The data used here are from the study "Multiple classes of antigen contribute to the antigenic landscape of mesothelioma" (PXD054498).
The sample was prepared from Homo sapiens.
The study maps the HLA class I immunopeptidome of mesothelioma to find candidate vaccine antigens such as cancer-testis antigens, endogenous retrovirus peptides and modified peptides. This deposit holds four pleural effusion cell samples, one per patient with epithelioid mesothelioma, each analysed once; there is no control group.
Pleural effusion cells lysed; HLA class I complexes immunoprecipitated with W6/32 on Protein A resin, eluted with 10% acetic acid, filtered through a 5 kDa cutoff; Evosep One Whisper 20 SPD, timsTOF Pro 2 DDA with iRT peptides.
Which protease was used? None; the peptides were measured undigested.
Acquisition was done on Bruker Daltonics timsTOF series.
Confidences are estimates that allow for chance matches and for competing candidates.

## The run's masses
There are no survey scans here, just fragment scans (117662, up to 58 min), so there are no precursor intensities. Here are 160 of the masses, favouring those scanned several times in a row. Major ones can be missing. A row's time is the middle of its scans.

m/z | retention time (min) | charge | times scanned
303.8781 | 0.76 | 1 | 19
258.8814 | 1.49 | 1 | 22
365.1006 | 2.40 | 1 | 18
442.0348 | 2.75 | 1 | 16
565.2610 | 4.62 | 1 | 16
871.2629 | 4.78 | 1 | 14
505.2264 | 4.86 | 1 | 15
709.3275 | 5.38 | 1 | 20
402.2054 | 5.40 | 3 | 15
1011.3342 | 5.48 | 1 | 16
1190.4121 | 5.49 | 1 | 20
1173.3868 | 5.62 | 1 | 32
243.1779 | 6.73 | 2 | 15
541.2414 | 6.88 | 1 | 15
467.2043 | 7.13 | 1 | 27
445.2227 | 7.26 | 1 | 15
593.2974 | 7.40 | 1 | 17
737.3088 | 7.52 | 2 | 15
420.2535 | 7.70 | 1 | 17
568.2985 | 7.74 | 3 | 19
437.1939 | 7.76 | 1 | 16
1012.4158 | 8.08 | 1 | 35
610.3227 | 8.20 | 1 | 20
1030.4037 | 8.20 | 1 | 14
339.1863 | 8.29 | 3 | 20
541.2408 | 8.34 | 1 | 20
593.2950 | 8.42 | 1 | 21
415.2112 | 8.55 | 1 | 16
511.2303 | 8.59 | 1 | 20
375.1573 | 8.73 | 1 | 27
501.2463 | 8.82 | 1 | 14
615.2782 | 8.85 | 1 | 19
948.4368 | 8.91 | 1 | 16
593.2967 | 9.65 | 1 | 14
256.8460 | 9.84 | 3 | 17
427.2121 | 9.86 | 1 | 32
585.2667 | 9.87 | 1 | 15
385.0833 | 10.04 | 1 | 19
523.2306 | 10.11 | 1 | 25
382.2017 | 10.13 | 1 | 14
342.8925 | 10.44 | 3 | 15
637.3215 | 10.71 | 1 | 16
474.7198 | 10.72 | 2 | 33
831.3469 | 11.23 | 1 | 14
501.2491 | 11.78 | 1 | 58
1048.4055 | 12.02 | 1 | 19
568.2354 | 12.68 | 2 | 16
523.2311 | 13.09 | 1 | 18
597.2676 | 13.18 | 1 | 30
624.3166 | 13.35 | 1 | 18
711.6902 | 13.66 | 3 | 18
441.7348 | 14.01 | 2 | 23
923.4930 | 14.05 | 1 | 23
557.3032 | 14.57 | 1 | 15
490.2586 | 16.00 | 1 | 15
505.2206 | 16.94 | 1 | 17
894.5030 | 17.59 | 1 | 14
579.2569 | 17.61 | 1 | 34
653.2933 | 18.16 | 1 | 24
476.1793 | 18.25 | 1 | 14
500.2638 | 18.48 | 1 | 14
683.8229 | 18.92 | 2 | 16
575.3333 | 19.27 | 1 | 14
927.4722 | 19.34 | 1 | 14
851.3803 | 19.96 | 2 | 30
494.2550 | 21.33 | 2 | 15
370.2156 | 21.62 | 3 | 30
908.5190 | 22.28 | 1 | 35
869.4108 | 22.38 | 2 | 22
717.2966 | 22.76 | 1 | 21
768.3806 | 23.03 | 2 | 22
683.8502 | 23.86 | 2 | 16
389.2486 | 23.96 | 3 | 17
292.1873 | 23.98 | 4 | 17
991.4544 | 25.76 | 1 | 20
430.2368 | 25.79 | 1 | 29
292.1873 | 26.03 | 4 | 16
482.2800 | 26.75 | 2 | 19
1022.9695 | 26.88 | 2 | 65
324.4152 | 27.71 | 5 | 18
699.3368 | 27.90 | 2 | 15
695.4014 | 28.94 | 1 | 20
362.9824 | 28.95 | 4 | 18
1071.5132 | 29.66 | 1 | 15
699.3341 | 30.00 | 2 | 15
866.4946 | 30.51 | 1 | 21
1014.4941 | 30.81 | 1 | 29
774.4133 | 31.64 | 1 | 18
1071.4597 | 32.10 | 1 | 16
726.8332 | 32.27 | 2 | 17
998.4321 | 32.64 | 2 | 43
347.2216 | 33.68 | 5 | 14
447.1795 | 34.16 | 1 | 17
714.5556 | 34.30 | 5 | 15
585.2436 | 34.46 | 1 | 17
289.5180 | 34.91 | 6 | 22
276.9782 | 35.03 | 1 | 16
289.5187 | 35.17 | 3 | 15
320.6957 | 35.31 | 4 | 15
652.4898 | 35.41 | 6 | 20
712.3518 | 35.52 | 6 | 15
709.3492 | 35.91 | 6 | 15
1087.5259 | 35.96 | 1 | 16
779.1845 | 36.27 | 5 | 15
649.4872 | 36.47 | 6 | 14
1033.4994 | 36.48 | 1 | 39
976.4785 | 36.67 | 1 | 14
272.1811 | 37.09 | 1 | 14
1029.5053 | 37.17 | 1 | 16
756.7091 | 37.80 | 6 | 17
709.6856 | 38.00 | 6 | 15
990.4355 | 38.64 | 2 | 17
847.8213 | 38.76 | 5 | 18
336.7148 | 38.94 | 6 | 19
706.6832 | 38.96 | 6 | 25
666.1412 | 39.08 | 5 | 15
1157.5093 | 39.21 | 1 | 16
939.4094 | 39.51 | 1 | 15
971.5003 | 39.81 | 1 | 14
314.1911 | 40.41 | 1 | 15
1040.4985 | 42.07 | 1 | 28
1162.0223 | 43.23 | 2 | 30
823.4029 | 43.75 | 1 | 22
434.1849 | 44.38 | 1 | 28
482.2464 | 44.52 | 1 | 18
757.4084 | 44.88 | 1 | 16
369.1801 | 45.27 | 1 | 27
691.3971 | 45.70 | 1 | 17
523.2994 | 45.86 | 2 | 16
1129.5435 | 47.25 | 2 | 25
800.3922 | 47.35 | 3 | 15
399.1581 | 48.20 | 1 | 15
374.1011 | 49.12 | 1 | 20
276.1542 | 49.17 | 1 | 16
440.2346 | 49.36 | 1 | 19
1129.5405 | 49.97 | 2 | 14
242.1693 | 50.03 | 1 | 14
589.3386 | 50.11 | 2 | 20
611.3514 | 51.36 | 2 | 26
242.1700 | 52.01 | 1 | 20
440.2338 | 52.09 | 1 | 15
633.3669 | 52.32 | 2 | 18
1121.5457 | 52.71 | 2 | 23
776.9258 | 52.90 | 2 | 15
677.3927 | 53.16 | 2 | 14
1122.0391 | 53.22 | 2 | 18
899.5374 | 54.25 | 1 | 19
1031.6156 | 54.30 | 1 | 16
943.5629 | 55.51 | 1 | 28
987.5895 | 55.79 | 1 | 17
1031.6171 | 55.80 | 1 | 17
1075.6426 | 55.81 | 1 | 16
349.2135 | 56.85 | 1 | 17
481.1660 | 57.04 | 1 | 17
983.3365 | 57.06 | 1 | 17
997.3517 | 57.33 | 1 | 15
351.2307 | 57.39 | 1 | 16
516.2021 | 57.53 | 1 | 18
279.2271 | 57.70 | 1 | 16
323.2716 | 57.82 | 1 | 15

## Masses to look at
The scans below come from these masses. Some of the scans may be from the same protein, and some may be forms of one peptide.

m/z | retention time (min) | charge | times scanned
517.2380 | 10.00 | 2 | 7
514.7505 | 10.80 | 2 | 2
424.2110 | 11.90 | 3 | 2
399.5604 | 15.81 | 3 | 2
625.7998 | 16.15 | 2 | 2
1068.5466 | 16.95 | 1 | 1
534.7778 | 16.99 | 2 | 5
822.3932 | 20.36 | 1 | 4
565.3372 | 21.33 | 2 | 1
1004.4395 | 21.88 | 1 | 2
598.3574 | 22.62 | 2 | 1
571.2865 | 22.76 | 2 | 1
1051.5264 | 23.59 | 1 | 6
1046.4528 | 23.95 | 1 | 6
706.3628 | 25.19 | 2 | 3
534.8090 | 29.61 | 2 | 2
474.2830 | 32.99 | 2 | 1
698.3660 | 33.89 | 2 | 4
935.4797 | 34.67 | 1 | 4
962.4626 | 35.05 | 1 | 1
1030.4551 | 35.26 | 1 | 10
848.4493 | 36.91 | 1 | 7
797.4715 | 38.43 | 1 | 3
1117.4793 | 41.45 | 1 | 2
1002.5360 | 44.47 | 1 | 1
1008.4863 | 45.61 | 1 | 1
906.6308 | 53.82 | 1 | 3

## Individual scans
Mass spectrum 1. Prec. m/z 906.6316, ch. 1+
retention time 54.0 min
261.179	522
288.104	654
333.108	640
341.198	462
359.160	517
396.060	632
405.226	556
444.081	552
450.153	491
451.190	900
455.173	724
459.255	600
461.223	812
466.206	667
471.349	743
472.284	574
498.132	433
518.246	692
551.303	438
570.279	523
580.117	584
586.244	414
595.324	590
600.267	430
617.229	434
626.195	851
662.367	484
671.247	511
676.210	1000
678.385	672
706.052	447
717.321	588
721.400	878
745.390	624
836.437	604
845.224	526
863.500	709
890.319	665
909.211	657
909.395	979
Fragment assignments: {"y4": 471.349}
Peptide call: PIPKLLLL, probability 0.60

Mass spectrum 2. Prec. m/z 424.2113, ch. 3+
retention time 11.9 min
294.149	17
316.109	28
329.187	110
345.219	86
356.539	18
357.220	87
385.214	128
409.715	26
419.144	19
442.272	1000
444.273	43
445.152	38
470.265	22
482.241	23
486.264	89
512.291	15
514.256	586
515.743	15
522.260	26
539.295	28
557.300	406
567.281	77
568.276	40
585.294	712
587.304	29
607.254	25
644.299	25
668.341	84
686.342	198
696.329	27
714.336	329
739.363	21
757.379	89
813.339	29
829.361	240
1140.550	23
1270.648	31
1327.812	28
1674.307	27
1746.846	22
Fragment assignments: {"y3": 345.219, "y4": 442.272, "y5": 557.300, "y6": 686.342, "y7": 757.379, "b3": 385.214, "b4": 514.256, "b5": 585.294, "b6": 714.336, "b7": 829.361, "y5-18": 539.295, "y7-18": 739.363, "b5-18": 567.281, "b5-17": 568.276, "b6-18": 696.329, "a3": 357.220, "a4": 486.264, "int AED": 316.109, "int EAED": 445.152}
Peptide call: REVEAEDPGRL, probability 0.99

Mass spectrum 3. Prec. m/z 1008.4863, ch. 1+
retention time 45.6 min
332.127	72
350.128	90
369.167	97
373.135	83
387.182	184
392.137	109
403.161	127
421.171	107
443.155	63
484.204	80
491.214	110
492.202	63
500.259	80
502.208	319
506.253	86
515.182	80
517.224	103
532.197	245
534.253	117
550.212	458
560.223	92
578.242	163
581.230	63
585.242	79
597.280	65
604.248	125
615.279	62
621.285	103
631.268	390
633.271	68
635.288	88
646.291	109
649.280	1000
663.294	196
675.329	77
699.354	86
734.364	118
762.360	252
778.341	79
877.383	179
Fragment assignments: {"b4": 491.214, "b5": 578.242, "b6": 649.280, "b7": 762.360, "b8": 877.383, "y5-18": 500.259, "b5-18": 560.223, "b6-18": 631.268, "a6": 621.285, "a7": 734.364, "int FDS-18": 332.127, "int FDS": 350.128, "int DSAI": 387.182, "int EFD": 392.137, "int FDSA": 421.171}
Peptide call: VEFDSAIDL, probability 0.90

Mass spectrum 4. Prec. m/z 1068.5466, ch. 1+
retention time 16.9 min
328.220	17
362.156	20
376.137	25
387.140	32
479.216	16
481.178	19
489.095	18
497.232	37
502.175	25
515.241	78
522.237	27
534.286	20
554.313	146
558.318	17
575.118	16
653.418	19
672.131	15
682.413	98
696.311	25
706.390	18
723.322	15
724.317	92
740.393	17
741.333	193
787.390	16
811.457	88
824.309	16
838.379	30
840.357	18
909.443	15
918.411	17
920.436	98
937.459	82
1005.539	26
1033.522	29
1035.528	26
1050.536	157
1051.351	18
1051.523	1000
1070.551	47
Fragment assignments: {"y3": 328.220, "y5": 554.313, "y6": 682.413, "y7": 811.457, "b3": 387.140, "b4": 515.241, "b6": 741.333, "b7": 838.379, "b8": 937.459, "b4-18": 497.232, "b6-18": 723.322, "b6-17": 724.317, "b8-17": 920.436, "prec-18": 1050.536, "prec-17": 1051.523}
Peptide call: QEEKPEPVL, probability 0.99

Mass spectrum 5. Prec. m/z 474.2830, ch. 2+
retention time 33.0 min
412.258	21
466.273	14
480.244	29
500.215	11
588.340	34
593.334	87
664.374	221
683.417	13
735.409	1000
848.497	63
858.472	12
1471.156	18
Fragment assignments: {"y4": 480.244, "y5": 593.334, "y6": 664.374, "y7": 735.409, "y8": 848.497, "int AALR": 412.258}
Peptide call: VIAALRASF, probability 0.95

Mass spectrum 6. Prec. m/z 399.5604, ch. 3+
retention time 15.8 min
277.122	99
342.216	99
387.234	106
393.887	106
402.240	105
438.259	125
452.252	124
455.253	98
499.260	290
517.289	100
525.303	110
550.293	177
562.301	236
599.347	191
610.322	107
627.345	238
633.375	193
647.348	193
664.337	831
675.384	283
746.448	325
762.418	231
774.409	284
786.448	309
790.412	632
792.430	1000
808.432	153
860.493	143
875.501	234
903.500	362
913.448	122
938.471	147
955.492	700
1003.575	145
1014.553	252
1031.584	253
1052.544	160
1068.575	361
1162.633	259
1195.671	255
Fragment assignments: {"y4": 550.293, "y5": 664.337, "y6": 792.430, "y7": 955.492, "y8": 1068.575, "b6^2+": 402.240, "b8": 1031.584, "y7-17": 938.471, "b3-18": 387.234, "b6-17": 786.448, "prec-17^3+": 393.887, "int NRVE": 499.260, "int YKNR": 562.301}
Peptide call: KLYKNRVEF, probability 0.99

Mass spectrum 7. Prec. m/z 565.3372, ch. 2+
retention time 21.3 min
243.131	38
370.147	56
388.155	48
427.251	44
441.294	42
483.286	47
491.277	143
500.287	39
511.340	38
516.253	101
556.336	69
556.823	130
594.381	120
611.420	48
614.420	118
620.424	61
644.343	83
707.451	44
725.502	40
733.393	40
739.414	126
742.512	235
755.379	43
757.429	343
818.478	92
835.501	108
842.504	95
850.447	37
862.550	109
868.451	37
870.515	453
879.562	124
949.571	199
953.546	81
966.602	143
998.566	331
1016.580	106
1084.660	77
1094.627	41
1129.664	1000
Fragment assignments: {"y5": 614.420, "y6": 742.512, "y7": 879.562, "y8": 966.602, "b3": 388.155, "b4": 516.253, "b5": 644.343, "b6": 757.429, "b7": 870.515, "b8": 998.566, "y2-17": 243.131, "y7-17": 862.550, "y8-17": 949.571, "b3-18": 370.147, "b6-18": 739.414, "b7-17^2+": 427.251, "b8-17^2+": 491.277, "prec-18^2+": 556.336, "prec-17^2+": 556.823, "prec": 1129.664}
Peptide call: YSHKKILQL, probability 0.99

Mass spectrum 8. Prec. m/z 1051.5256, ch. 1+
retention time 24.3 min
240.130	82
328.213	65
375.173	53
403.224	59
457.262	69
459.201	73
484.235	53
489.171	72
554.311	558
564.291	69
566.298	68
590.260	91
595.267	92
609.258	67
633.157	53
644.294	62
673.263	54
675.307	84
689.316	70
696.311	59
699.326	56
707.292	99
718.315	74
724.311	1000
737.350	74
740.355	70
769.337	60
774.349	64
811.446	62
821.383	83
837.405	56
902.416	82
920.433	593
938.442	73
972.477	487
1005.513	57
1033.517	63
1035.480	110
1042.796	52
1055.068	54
Relative to scan 4, this peptide measures about 17.02 Da lighter. The peaks in common include that scan's y3, y5 and y7. Moved by the same mass: scan 4's b6 to 724.311, b8 to 920.433.
Fragment assignments: {"y3": 328.213, "y4": 457.262, "y5": 554.311, "y7": 811.446, "b5": 595.267, "b6": 724.311, "b7": 821.383, "b8": 920.433, "b6-17": 707.292, "b8-18": 902.416, "a6": 696.311, "prec-18": 1033.517, "int EEKP": 484.235}
Peptide call: (-17.03)-QEEKPEPVL, probability 0.99

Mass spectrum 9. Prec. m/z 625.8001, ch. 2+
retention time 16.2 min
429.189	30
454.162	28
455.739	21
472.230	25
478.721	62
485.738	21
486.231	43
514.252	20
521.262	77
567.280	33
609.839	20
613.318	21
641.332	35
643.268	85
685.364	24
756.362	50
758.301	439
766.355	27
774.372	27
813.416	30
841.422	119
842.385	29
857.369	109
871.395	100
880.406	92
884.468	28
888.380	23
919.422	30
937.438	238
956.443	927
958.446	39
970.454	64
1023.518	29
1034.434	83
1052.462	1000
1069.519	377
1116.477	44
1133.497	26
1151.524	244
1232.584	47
Fragment assignments: {"y6": 766.355, "y7": 880.406, "y8": 937.438, "y9": 1052.462, "y10": 1151.524, "b6": 641.332, "b8": 841.422, "b9": 956.443, "b9^2+": 478.721, "b10": 1069.519, "y8-18": 919.422, "y9-18": 1034.434, "y10-18": 1133.497, "a8": 813.416, "int AEDL": 429.189}
Peptide call: VVDGNRAEDLY, probability 0.99

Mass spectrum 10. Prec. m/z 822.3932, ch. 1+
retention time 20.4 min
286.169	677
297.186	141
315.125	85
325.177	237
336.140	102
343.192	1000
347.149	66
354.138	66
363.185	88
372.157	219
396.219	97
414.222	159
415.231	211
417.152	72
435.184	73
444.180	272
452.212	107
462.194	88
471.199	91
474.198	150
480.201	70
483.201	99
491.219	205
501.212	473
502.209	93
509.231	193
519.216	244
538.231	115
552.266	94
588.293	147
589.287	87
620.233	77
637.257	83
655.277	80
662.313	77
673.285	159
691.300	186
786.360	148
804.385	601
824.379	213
Fragment assignments: {"y3": 286.169, "y4": 343.192, "y5": 414.222, "y7": 588.293, "b5": 480.201, "b8": 691.300, "y4-18": 325.177, "b5-18": 462.194, "b6-18": 519.216, "b8-18": 673.285, "a5": 452.212, "prec-18": 804.385, "y7 isotope": 589.287}
Peptide call: FSSSAGPGL, probability 0.99

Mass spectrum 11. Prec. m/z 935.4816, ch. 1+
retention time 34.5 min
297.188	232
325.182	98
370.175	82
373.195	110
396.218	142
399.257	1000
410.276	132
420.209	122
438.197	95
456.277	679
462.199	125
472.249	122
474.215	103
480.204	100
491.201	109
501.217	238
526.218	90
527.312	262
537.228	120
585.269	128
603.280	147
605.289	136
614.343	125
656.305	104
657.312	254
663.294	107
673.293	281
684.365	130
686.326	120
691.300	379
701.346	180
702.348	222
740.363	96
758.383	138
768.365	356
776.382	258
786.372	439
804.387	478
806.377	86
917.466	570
Compared with scan 10, the neutral mass is about 113.09 Da heavier. The peaks in common include scan 10's b5 and b8. Moved by the same mass: that scan's y3 to 399.257 (y4 here), y4 to 456.277 (y5 here), y5 to 527.312 (y6 here).
Fragment assignments: {"y4": 399.257, "y5": 456.277, "y6": 527.312, "y7": 614.343, "b5": 480.204, "b6": 537.228, "b8": 691.300, "b9": 804.387, "b5-18": 462.199, "b8-18": 673.293, "b9-18": 786.372, "a8": 663.294, "a9": 776.382, "prec-18": 917.466, "int GPGL": 325.182}
Peptide call: FSSSAGPGLL, probability 0.99

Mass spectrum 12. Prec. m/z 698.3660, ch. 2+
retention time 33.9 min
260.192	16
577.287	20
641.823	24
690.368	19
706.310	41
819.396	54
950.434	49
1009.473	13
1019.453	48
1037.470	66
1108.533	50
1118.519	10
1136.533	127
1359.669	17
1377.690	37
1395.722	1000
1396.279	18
Fragment assignments: {"y2": 260.192, "b5": 706.310, "b6": 819.396, "b7": 950.434, "b8": 1037.470, "b9": 1136.533, "b8-18": 1019.453, "b9-18": 1118.519, "a8": 1009.473, "a9": 1108.533, "prec": 1395.722}
Peptide call: REYQELMSVKL, probability 0.99

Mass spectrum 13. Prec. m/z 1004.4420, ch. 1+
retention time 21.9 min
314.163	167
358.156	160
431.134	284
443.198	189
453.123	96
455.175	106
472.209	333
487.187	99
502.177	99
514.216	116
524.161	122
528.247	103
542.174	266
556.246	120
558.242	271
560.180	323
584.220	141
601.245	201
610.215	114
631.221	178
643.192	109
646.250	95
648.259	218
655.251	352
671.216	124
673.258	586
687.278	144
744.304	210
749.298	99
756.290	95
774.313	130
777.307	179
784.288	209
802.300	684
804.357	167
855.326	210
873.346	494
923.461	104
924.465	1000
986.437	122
Fragment assignments: {"y7": 804.357, "b3": 314.163, "b4": 443.198, "b5": 558.242, "b6": 673.258, "b7": 802.300, "b8": 873.346, "b6-18": 655.251, "b7-18": 784.288, "b8-18": 855.326, "a7": 774.313, "prec-18": 986.437, "int LED": 358.156, "int DDEA": 431.134}
Peptide call: AELEDDEAL, probability 0.95

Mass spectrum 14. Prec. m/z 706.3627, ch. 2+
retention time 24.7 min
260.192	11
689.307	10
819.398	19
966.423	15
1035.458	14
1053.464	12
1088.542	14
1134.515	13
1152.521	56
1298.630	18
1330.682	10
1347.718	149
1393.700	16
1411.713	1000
Compared with scan 12, the neutral mass is about 15.99 Da heavier. Shared peaks include scan 12's b6 and y2. Shifted by that mass: scan 12's b7 to 966.423, b8 to 1053.464, b9 to 1152.521.
Fragment assignments: {"y2": 260.192, "b6": 819.398, "b7": 966.423, "b8": 1053.464, "b9": 1152.521, "b5-17": 689.307, "b8-18": 1035.458, "b9-18": 1134.515, "prec": 1411.713}
Peptide call: REYQELM(+15.99)SVKL, probability 0.90

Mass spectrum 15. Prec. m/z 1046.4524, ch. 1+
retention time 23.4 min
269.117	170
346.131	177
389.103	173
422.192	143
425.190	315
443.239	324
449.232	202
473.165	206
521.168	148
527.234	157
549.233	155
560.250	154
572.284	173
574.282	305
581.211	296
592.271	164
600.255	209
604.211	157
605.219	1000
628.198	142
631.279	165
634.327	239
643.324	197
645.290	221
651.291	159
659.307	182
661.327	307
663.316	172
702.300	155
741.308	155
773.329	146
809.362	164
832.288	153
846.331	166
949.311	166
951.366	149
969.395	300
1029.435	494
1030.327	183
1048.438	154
Fragment assignments: {"y4": 473.165, "y5": 604.211, "y7": 846.331, "b4": 443.239, "b5": 574.282, "b6": 661.327, "b6-18": 643.324, "prec-17": 1029.435}
Peptide call: VTEIMSM(+15.99)GY, probability 0.98

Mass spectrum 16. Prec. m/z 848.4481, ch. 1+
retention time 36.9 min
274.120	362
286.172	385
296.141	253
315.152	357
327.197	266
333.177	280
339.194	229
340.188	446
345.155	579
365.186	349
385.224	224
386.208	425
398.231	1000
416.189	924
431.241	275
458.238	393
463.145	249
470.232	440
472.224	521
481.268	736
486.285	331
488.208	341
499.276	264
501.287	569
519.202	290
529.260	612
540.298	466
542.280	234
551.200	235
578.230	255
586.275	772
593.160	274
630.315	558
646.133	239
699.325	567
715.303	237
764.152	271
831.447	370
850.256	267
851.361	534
Fragment assignments: {"b3": 274.120, "b4": 345.155, "b5": 416.189, "b6": 529.260, "b7": 630.315, "y5-18": 486.285, "b8-18": 699.325, "int ALT": 286.172, "int AAAL": 327.197}
Peptide call: MAAAALTSL, probability 0.90

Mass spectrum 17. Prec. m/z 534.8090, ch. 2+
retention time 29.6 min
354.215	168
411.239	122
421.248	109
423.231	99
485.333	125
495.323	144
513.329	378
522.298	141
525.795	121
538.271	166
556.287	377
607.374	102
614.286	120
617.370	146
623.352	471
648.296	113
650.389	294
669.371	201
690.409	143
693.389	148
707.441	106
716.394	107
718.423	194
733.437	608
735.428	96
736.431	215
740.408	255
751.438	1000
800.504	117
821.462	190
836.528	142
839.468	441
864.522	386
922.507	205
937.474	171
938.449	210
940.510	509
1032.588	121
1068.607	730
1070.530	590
Fragment assignments: {"y4": 556.287, "y5": 669.371, "y6": 740.408, "y7": 839.468, "y8": 940.510, "b5": 513.329, "b6": 650.389, "b7": 751.438, "b8": 864.522, "y4-18": 538.271, "y7-18": 821.462, "y7-18^2+": 411.239, "y8-18": 922.507, "b5-18": 495.323, "b7-18": 733.437, "a5": 485.333, "a8": 836.528, "prec-18^2+": 525.795, "prec": 1068.607, "int VAIH": 421.248, "int AIHT": 423.231}
Peptide call: KTVAIHTLW, probability 0.99

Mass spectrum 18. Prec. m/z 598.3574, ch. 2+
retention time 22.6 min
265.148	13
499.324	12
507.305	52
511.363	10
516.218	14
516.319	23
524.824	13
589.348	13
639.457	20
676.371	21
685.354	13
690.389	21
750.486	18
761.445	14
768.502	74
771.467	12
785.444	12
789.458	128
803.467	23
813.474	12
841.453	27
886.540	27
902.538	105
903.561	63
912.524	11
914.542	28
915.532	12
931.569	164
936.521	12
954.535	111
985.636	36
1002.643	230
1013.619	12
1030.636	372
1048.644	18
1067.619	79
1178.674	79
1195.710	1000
Fragment assignments: {"y2": 265.148, "y5": 685.354, "y6": 841.453, "y7": 954.535, "y8": 1067.619, "b4": 511.363, "b5": 639.457, "b6": 768.502, "b7": 931.569, "b8": 1030.636, "y7-18": 936.521, "b6-18": 750.486, "b7-17": 914.542, "b8-17": 1013.619, "b8-17^2+": 507.305, "a7": 903.561, "a8": 1002.643, "prec-18^2+": 589.348, "prec": 1195.710, "b7-17 isotope": 915.532}
Peptide call: KILRKEYVF, probability 0.99

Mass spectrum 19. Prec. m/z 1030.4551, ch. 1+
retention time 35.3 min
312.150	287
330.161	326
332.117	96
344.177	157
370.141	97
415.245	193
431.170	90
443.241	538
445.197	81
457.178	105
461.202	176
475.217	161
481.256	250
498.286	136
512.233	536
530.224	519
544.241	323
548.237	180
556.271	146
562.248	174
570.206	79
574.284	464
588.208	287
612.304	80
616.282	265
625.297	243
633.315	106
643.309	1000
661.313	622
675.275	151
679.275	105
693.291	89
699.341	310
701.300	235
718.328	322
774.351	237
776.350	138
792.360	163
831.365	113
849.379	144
Compared with scan 15, the neutral mass is about 16.00 Da lighter. Recurring here: scan 15's b4, b5 and b6. Shifted by that mass: scan 15's y4 to 457.178, y5 to 588.208.
Fragment assignments: {"y3": 370.141, "y4": 457.178, "y5": 588.208, "y6": 701.300, "b3": 330.161, "b4": 443.241, "b5": 574.284, "b6": 661.313, "b7": 792.360, "b8": 849.379, "y5-18": 570.206, "b5-18": 556.271, "b6-18": 643.309, "b7-18": 774.351, "b8-18": 831.365, "a4": 415.245, "a6": 633.315, "int TEI": 344.177, "int EIMS": 461.202, "int TEIM": 475.217}
Peptide call: VTEIMSMGY, probability 0.95; else TELMVSMGY, probability 0.05
More than one peptide fits the precursor and some of the fragments.

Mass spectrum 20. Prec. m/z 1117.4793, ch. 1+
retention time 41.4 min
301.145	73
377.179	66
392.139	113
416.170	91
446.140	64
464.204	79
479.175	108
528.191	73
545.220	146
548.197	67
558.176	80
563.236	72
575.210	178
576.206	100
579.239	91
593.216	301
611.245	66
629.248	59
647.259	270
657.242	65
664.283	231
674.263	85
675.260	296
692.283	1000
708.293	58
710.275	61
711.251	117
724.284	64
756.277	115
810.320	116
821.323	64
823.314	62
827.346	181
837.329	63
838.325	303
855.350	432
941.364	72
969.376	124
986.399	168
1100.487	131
Fragment assignments: {"b3": 392.139, "b4": 479.175, "b5": 593.216, "b6": 692.283, "b7": 855.350, "b8": 986.399, "b5-18": 575.210, "b6-18": 674.263, "b6-17": 675.260, "b7-18": 837.329, "b7-17": 838.325, "b8-17": 969.376, "a6": 664.283, "a7": 827.346, "int SNV": 301.145, "int NVY": 377.179, "int DSNV": 416.170, "int SNVY": 464.204, "b5-18 isotope": 576.206}
Peptide call: FEDSNVYML, probability 0.99

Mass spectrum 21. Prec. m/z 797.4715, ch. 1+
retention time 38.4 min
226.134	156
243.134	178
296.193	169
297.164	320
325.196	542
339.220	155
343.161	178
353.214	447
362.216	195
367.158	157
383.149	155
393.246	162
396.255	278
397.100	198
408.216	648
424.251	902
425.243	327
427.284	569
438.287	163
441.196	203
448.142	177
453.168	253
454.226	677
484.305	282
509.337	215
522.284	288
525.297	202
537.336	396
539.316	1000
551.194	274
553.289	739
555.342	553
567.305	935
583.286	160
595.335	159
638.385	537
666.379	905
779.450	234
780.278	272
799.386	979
Fragment assignments: {"y5": 555.342, "b2": 243.134, "b4": 454.226, "b5": 553.289, "b6": 666.379, "a5": 525.297, "a6": 638.385, "prec-18": 779.450, "int NPVI": 424.251}
Peptide call: LENPVII, probability 0.60; else IEAGPVVL, probability 0.25
More than one peptide fits the precursor and some of the fragments.

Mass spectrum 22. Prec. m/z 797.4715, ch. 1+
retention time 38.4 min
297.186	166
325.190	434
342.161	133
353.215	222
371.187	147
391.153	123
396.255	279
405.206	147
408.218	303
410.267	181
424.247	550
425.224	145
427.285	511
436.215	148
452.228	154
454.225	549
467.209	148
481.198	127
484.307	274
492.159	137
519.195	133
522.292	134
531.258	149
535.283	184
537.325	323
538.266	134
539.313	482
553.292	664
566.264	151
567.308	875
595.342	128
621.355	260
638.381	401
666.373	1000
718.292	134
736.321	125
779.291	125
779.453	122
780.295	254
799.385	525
Fragment assignments: {"y4": 427.285, "y5": 484.307, "b4": 371.187, "b6": 567.308, "b7": 666.373, "a6": 539.313, "a7": 638.381, "prec-18": 779.453, "int GPVV": 353.215}
Peptide call: IEAGPVVL, probability 0.85; else IQEPVVL, probability 0.10
More than one peptide fits the precursor and some of the fragments.

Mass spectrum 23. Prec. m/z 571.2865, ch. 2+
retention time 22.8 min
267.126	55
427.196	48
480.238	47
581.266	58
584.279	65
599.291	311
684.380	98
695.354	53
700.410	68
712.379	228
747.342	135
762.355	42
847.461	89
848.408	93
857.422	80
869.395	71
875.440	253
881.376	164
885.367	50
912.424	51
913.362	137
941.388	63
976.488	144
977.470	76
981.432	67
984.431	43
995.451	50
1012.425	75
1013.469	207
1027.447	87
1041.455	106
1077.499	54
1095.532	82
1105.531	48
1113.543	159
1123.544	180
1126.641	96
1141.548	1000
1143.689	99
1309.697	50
Fragment assignments: {"y7": 912.424, "y8": 1013.469, "b5": 599.291, "b6": 712.379, "b7": 875.440, "b8": 976.488, "y8-18": 995.451, "b6-17": 695.354, "b7-18": 857.422, "b8-17^2+": 480.238, "a6": 684.380}
Peptide call: KTMTHIYTF, probability 0.99

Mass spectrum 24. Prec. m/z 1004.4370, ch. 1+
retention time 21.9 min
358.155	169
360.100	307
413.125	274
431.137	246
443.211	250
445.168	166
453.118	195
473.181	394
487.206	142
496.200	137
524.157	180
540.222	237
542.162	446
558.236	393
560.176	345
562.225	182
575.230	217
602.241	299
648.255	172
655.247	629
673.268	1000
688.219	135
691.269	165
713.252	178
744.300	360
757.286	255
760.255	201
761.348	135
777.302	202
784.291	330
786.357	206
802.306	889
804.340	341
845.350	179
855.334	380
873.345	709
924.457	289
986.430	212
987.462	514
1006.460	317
The same precursor as scan 13 and at about the same time. Recurring here: scan 13's b5, b6, b7, b8 and y7.
Fragment assignments: {"y5": 562.225, "y6": 691.269, "y7": 804.340, "b4": 443.211, "b5": 558.236, "b6": 673.268, "b7": 802.306, "b8": 873.345, "y7-18": 786.357, "b5-18": 540.222, "b6-18": 655.247, "b7-18": 784.291, "b8-18": 855.334, "a8": 845.350, "prec-18": 986.430, "int LED": 358.155, "int EDD": 360.100, "int DDEA": 431.137, "int LEDD": 473.181, "int ELED": 487.206}
Peptide call: AELEDDEAL, probability 0.98

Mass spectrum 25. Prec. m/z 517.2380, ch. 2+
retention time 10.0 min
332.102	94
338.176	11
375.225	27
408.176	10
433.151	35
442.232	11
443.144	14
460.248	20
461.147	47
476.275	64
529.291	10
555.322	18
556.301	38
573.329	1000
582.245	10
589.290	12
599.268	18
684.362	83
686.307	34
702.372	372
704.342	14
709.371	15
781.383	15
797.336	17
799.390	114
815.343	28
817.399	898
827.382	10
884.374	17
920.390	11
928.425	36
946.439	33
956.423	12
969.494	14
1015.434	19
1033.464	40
Fragment assignments: {"y4": 476.275, "y5": 573.329, "y6": 702.372, "y7": 817.399, "y8": 946.439, "b3": 332.102, "b4": 461.147, "b7": 815.343, "b7^2+": 408.176, "y5-18": 555.322, "y5-17": 556.301, "y6-18": 684.362, "y7-18": 799.390, "y8-18": 928.425, "b7-18": 797.336, "b8-18": 884.374, "a4": 433.151, "prec": 1033.464, "int PTRS": 442.232}
Peptide call: SEDEPTRSL, probability 0.99

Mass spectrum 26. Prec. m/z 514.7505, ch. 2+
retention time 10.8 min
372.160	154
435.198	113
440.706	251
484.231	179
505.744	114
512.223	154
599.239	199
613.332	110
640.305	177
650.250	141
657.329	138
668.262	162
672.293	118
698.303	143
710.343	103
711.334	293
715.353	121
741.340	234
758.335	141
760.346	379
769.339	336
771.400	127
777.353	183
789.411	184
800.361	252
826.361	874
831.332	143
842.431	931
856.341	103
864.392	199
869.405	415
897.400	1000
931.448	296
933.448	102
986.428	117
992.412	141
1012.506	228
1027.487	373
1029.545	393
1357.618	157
Fragment assignments: {"y8": 842.431, "b6": 698.303, "b7": 769.339, "b8": 826.361, "b9": 897.400, "a7": 741.340, "a9": 869.405, "prec-18^2+": 505.744, "int PREEAG": 640.305}
Peptide call: GEPREEAGAL, probability 0.99

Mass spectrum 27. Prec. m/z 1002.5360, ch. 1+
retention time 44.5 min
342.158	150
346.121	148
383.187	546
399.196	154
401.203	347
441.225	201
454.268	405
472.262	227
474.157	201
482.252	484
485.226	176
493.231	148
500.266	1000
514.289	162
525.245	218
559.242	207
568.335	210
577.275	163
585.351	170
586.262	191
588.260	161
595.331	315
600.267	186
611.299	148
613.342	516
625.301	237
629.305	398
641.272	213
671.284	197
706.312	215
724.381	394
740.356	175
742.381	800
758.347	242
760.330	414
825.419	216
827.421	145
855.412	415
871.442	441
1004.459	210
Fragment assignments: {"b4": 401.203, "b5": 500.266, "b6": 613.342, "b7": 742.381, "b8": 871.442, "b4-18": 383.187, "b5-18": 482.252, "b6-18": 595.331, "b7-18": 724.381, "a6": 585.351}
Peptide call: GETIVIEEL, probability 0.75; else TGELIVEEL, probability 0.15
More than one peptide fits the precursor and some of the fragments.

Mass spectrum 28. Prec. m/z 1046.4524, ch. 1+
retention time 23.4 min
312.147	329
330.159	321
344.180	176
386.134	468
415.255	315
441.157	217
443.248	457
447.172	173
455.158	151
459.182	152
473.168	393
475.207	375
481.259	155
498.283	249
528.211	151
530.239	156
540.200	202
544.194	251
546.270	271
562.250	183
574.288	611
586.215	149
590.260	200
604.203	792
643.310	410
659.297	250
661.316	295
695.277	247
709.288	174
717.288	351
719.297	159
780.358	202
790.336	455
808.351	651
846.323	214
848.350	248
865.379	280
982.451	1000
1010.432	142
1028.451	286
Same precursor as scan 15 and at about the same time. The peaks in common include that scan's b4, b5, b6, y4, y5 and y7.
Fragment assignments: {"y3": 386.134, "y4": 473.168, "y5": 604.203, "y6": 717.288, "y7": 846.323, "b3": 330.159, "b4": 443.248, "b5": 574.288, "b6": 661.316, "b7": 808.351, "b8": 865.379, "y4-18": 455.158, "y5-64": 540.200, "b6-18": 643.310, "b7-18": 790.336, "a4": 415.255, "a7": 780.358, "prec-64": 982.451, "prec-18": 1028.451, "int TEI": 344.180}
Peptide call: VTEIMSM(+15.99)GY, probability 0.98

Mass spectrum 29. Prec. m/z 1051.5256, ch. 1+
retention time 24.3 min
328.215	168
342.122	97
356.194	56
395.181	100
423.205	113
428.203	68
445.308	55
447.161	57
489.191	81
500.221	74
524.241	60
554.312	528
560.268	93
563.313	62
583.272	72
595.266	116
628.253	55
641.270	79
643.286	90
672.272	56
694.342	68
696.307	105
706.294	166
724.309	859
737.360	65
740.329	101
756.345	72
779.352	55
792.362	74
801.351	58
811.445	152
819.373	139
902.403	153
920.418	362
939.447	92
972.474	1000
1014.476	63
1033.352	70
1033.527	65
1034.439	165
Same precursor as scan 8 and at about the same time. Recurring here: that scan's b5, b6, b8, y3, y5 and y7.
Fragment assignments: {"y3": 328.215, "y5": 554.312, "y7": 811.445, "b5": 595.266, "b6": 724.309, "b8": 920.418, "b6-18": 706.294, "b8-18": 902.403, "a3": 342.122, "a6": 696.307, "prec-18": 1033.527}
Peptide call: (-17.03)-QEEKPEPVL, probability 0.99

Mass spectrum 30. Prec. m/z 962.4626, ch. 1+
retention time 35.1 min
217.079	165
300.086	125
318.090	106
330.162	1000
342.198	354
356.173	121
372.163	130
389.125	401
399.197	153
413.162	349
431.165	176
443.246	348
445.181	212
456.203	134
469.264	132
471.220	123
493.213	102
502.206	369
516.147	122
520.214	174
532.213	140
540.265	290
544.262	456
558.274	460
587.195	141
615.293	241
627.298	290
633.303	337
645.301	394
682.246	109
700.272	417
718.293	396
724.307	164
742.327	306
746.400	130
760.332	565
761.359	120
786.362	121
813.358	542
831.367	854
Fragment assignments: {"y5": 520.214, "y6": 633.303, "y7": 746.400, "b2": 217.079, "b3": 330.162, "b4": 443.246, "b5": 558.274, "b6": 645.301, "b7": 760.332, "b8": 831.367, "y5-18": 502.206, "y6-18": 615.293, "b5-18": 540.265, "b6-18": 627.298, "b7-18": 742.327, "b8-18": 813.358, "int DSD": 318.090, "int LLD": 342.198, "int DSDA": 389.125}
Peptide call: SELLDSDAL, probability 0.99

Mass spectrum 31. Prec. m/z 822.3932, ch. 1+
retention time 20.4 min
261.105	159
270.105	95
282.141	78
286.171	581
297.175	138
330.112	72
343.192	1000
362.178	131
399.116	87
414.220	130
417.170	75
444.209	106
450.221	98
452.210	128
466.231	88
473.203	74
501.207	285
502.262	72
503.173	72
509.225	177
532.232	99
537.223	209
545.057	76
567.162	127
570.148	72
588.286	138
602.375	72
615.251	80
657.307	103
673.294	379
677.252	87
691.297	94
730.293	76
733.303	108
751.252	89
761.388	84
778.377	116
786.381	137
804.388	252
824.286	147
Same precursor as scan 10 and at about the same time. Shared peaks include that scan's b8, y3, y4, y5 and y7.
Fragment assignments: {"y3": 286.171, "y4": 343.192, "y5": 414.220, "y7": 588.286, "b6": 537.223, "b8": 691.297, "y8-18": 657.307, "b8-18": 673.294, "a6": 509.225, "prec-18": 804.388}
Peptide call: FSSSAGPGL, probability 0.99

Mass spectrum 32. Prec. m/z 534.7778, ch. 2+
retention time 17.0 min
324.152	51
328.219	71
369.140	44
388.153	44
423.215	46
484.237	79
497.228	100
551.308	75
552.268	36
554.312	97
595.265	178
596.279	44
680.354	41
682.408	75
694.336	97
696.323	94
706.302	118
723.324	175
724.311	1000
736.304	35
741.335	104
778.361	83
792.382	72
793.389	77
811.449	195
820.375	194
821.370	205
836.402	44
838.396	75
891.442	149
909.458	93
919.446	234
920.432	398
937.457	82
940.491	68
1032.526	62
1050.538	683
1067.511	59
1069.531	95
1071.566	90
The same neutral mass as scan 4, at another charge and at about the same time. Shared peaks include that scan's b6, b8, y3, y5, y6 and y7.
Fragment assignments: {"y3": 328.219, "y5": 554.312, "y6": 682.408, "y7": 811.449, "y8": 940.491, "b6": 741.335, "b8": 937.457, "b3-18": 369.140, "b4-18": 497.228, "b5-17": 595.265, "b6-18": 723.324, "b6-17": 724.311, "b7-18": 820.375, "b8-18": 919.446, "b8-17": 920.432, "a8": 909.458, "int PEP": 324.152, "int PEPV": 423.215, "int EEKP": 484.237, "b7-18 isotope": 821.370}
Peptide call: QEEKPEPVL, probability 0.99

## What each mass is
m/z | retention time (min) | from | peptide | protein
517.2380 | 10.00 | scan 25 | SEDEPTRSL | TNPO2 (or a close relative)
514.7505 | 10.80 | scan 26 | GEPREEAGAL | HIF1AN
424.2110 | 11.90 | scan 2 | REVEAEDPGRL | HAS1
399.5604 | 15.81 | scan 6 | KLYKNRVEF | GART
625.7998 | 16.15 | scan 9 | VVDGNRAEDLY | HAS1
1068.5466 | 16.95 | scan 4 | QEEKPEPVL | G3BP1
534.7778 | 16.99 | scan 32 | QEEKPEPVL | G3BP1
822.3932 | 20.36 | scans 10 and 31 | FSSSAGPGL | KRT7 (or a close relative)
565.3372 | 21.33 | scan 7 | YSHKKILQL | INPP5D
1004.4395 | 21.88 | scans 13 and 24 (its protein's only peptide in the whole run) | AELEDDEAL | FOXO6 (rests on one peptide)
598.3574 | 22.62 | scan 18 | KILRKEYVF | INPP5D
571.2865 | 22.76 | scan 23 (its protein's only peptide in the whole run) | KTMTHIYTF | TRIM69 (rests on one peptide)
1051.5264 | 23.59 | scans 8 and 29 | (-17.03)-QEEKPEPVL | G3BP1
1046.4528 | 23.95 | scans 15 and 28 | VTEIMSM(+15.99)GY | RAD23B
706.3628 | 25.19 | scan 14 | REYQELM(+15.99)SVKL | KRT7 (or a close relative)
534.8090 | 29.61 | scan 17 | KTVAIHTLW | INPP5D
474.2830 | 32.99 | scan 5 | VIAALRASF | RAD23B
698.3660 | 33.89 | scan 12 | REYQELMSVKL | KRT7 (or a close relative)
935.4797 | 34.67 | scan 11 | FSSSAGPGLL | KRT7 (or a close relative)
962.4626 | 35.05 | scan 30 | SELLDSDAL | TNPO2
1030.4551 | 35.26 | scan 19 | VTEIMSMGY | RAD23B
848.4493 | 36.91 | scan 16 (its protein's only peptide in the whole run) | MAAAALTSL | SLC2A4RG (rests on one peptide)
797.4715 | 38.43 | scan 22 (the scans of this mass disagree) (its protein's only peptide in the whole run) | IEAGPVVL | PTK7 (rests on one peptide)
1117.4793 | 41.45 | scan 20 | FEDSNVYML | SMYD2
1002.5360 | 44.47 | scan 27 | GETIVIEEL (uncertain) | GART, if the peptide is right
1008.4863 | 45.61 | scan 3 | VEFDSAIDL | GART
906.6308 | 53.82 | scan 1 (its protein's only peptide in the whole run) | PIPKLLLL (uncertain) | PPME1, if the peptide is right (rests on one peptide)

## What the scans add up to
- Scans 2 and 9: 2 peptides of Hyaluronan synthase 1 (HAS1, Q92839). These scans cover residues 133-143 and 184-194 of its 578 residues.
- Scans 3 and 6: 2 peptides of Trifunctional purine biosynthetic protein adenosine-3 (GART, P22102). These scans cover residues 866-880 of its 1010 residues. Scan 27 may belong here too.
- Scans 5, 15, 19 and 28: 2 peptides of UV excision repair protein RAD23 homolog B (RAD23B, P54727). These scans cover residues 194-202 and 207-215 of its 409 residues.
- Scans 7, 17 and 18: 3 peptides of Phosphatidylinositol 3,4,5-trisphosphate 5-phosphatase 1 (INPP5D, Q92835). These scans cover residues 339-347, 367-375 and 478-486 of its 1189 residues.
- Scans 10, 11, 12, 14 and 31: 3 peptides of Keratin, type II cytoskeletal 7 (KRT7, P08729). These scans cover residues 373-383 and 443-452 of its 469 residues. 1 of the peptides could also come from a close relative.
- Scans 25 and 30: 2 peptides of Transportin-2 (TNPO2, O14787). These scans cover residues 57-65 and 158-166 of its 897 residues. 1 of the peptides could also come from a close relative.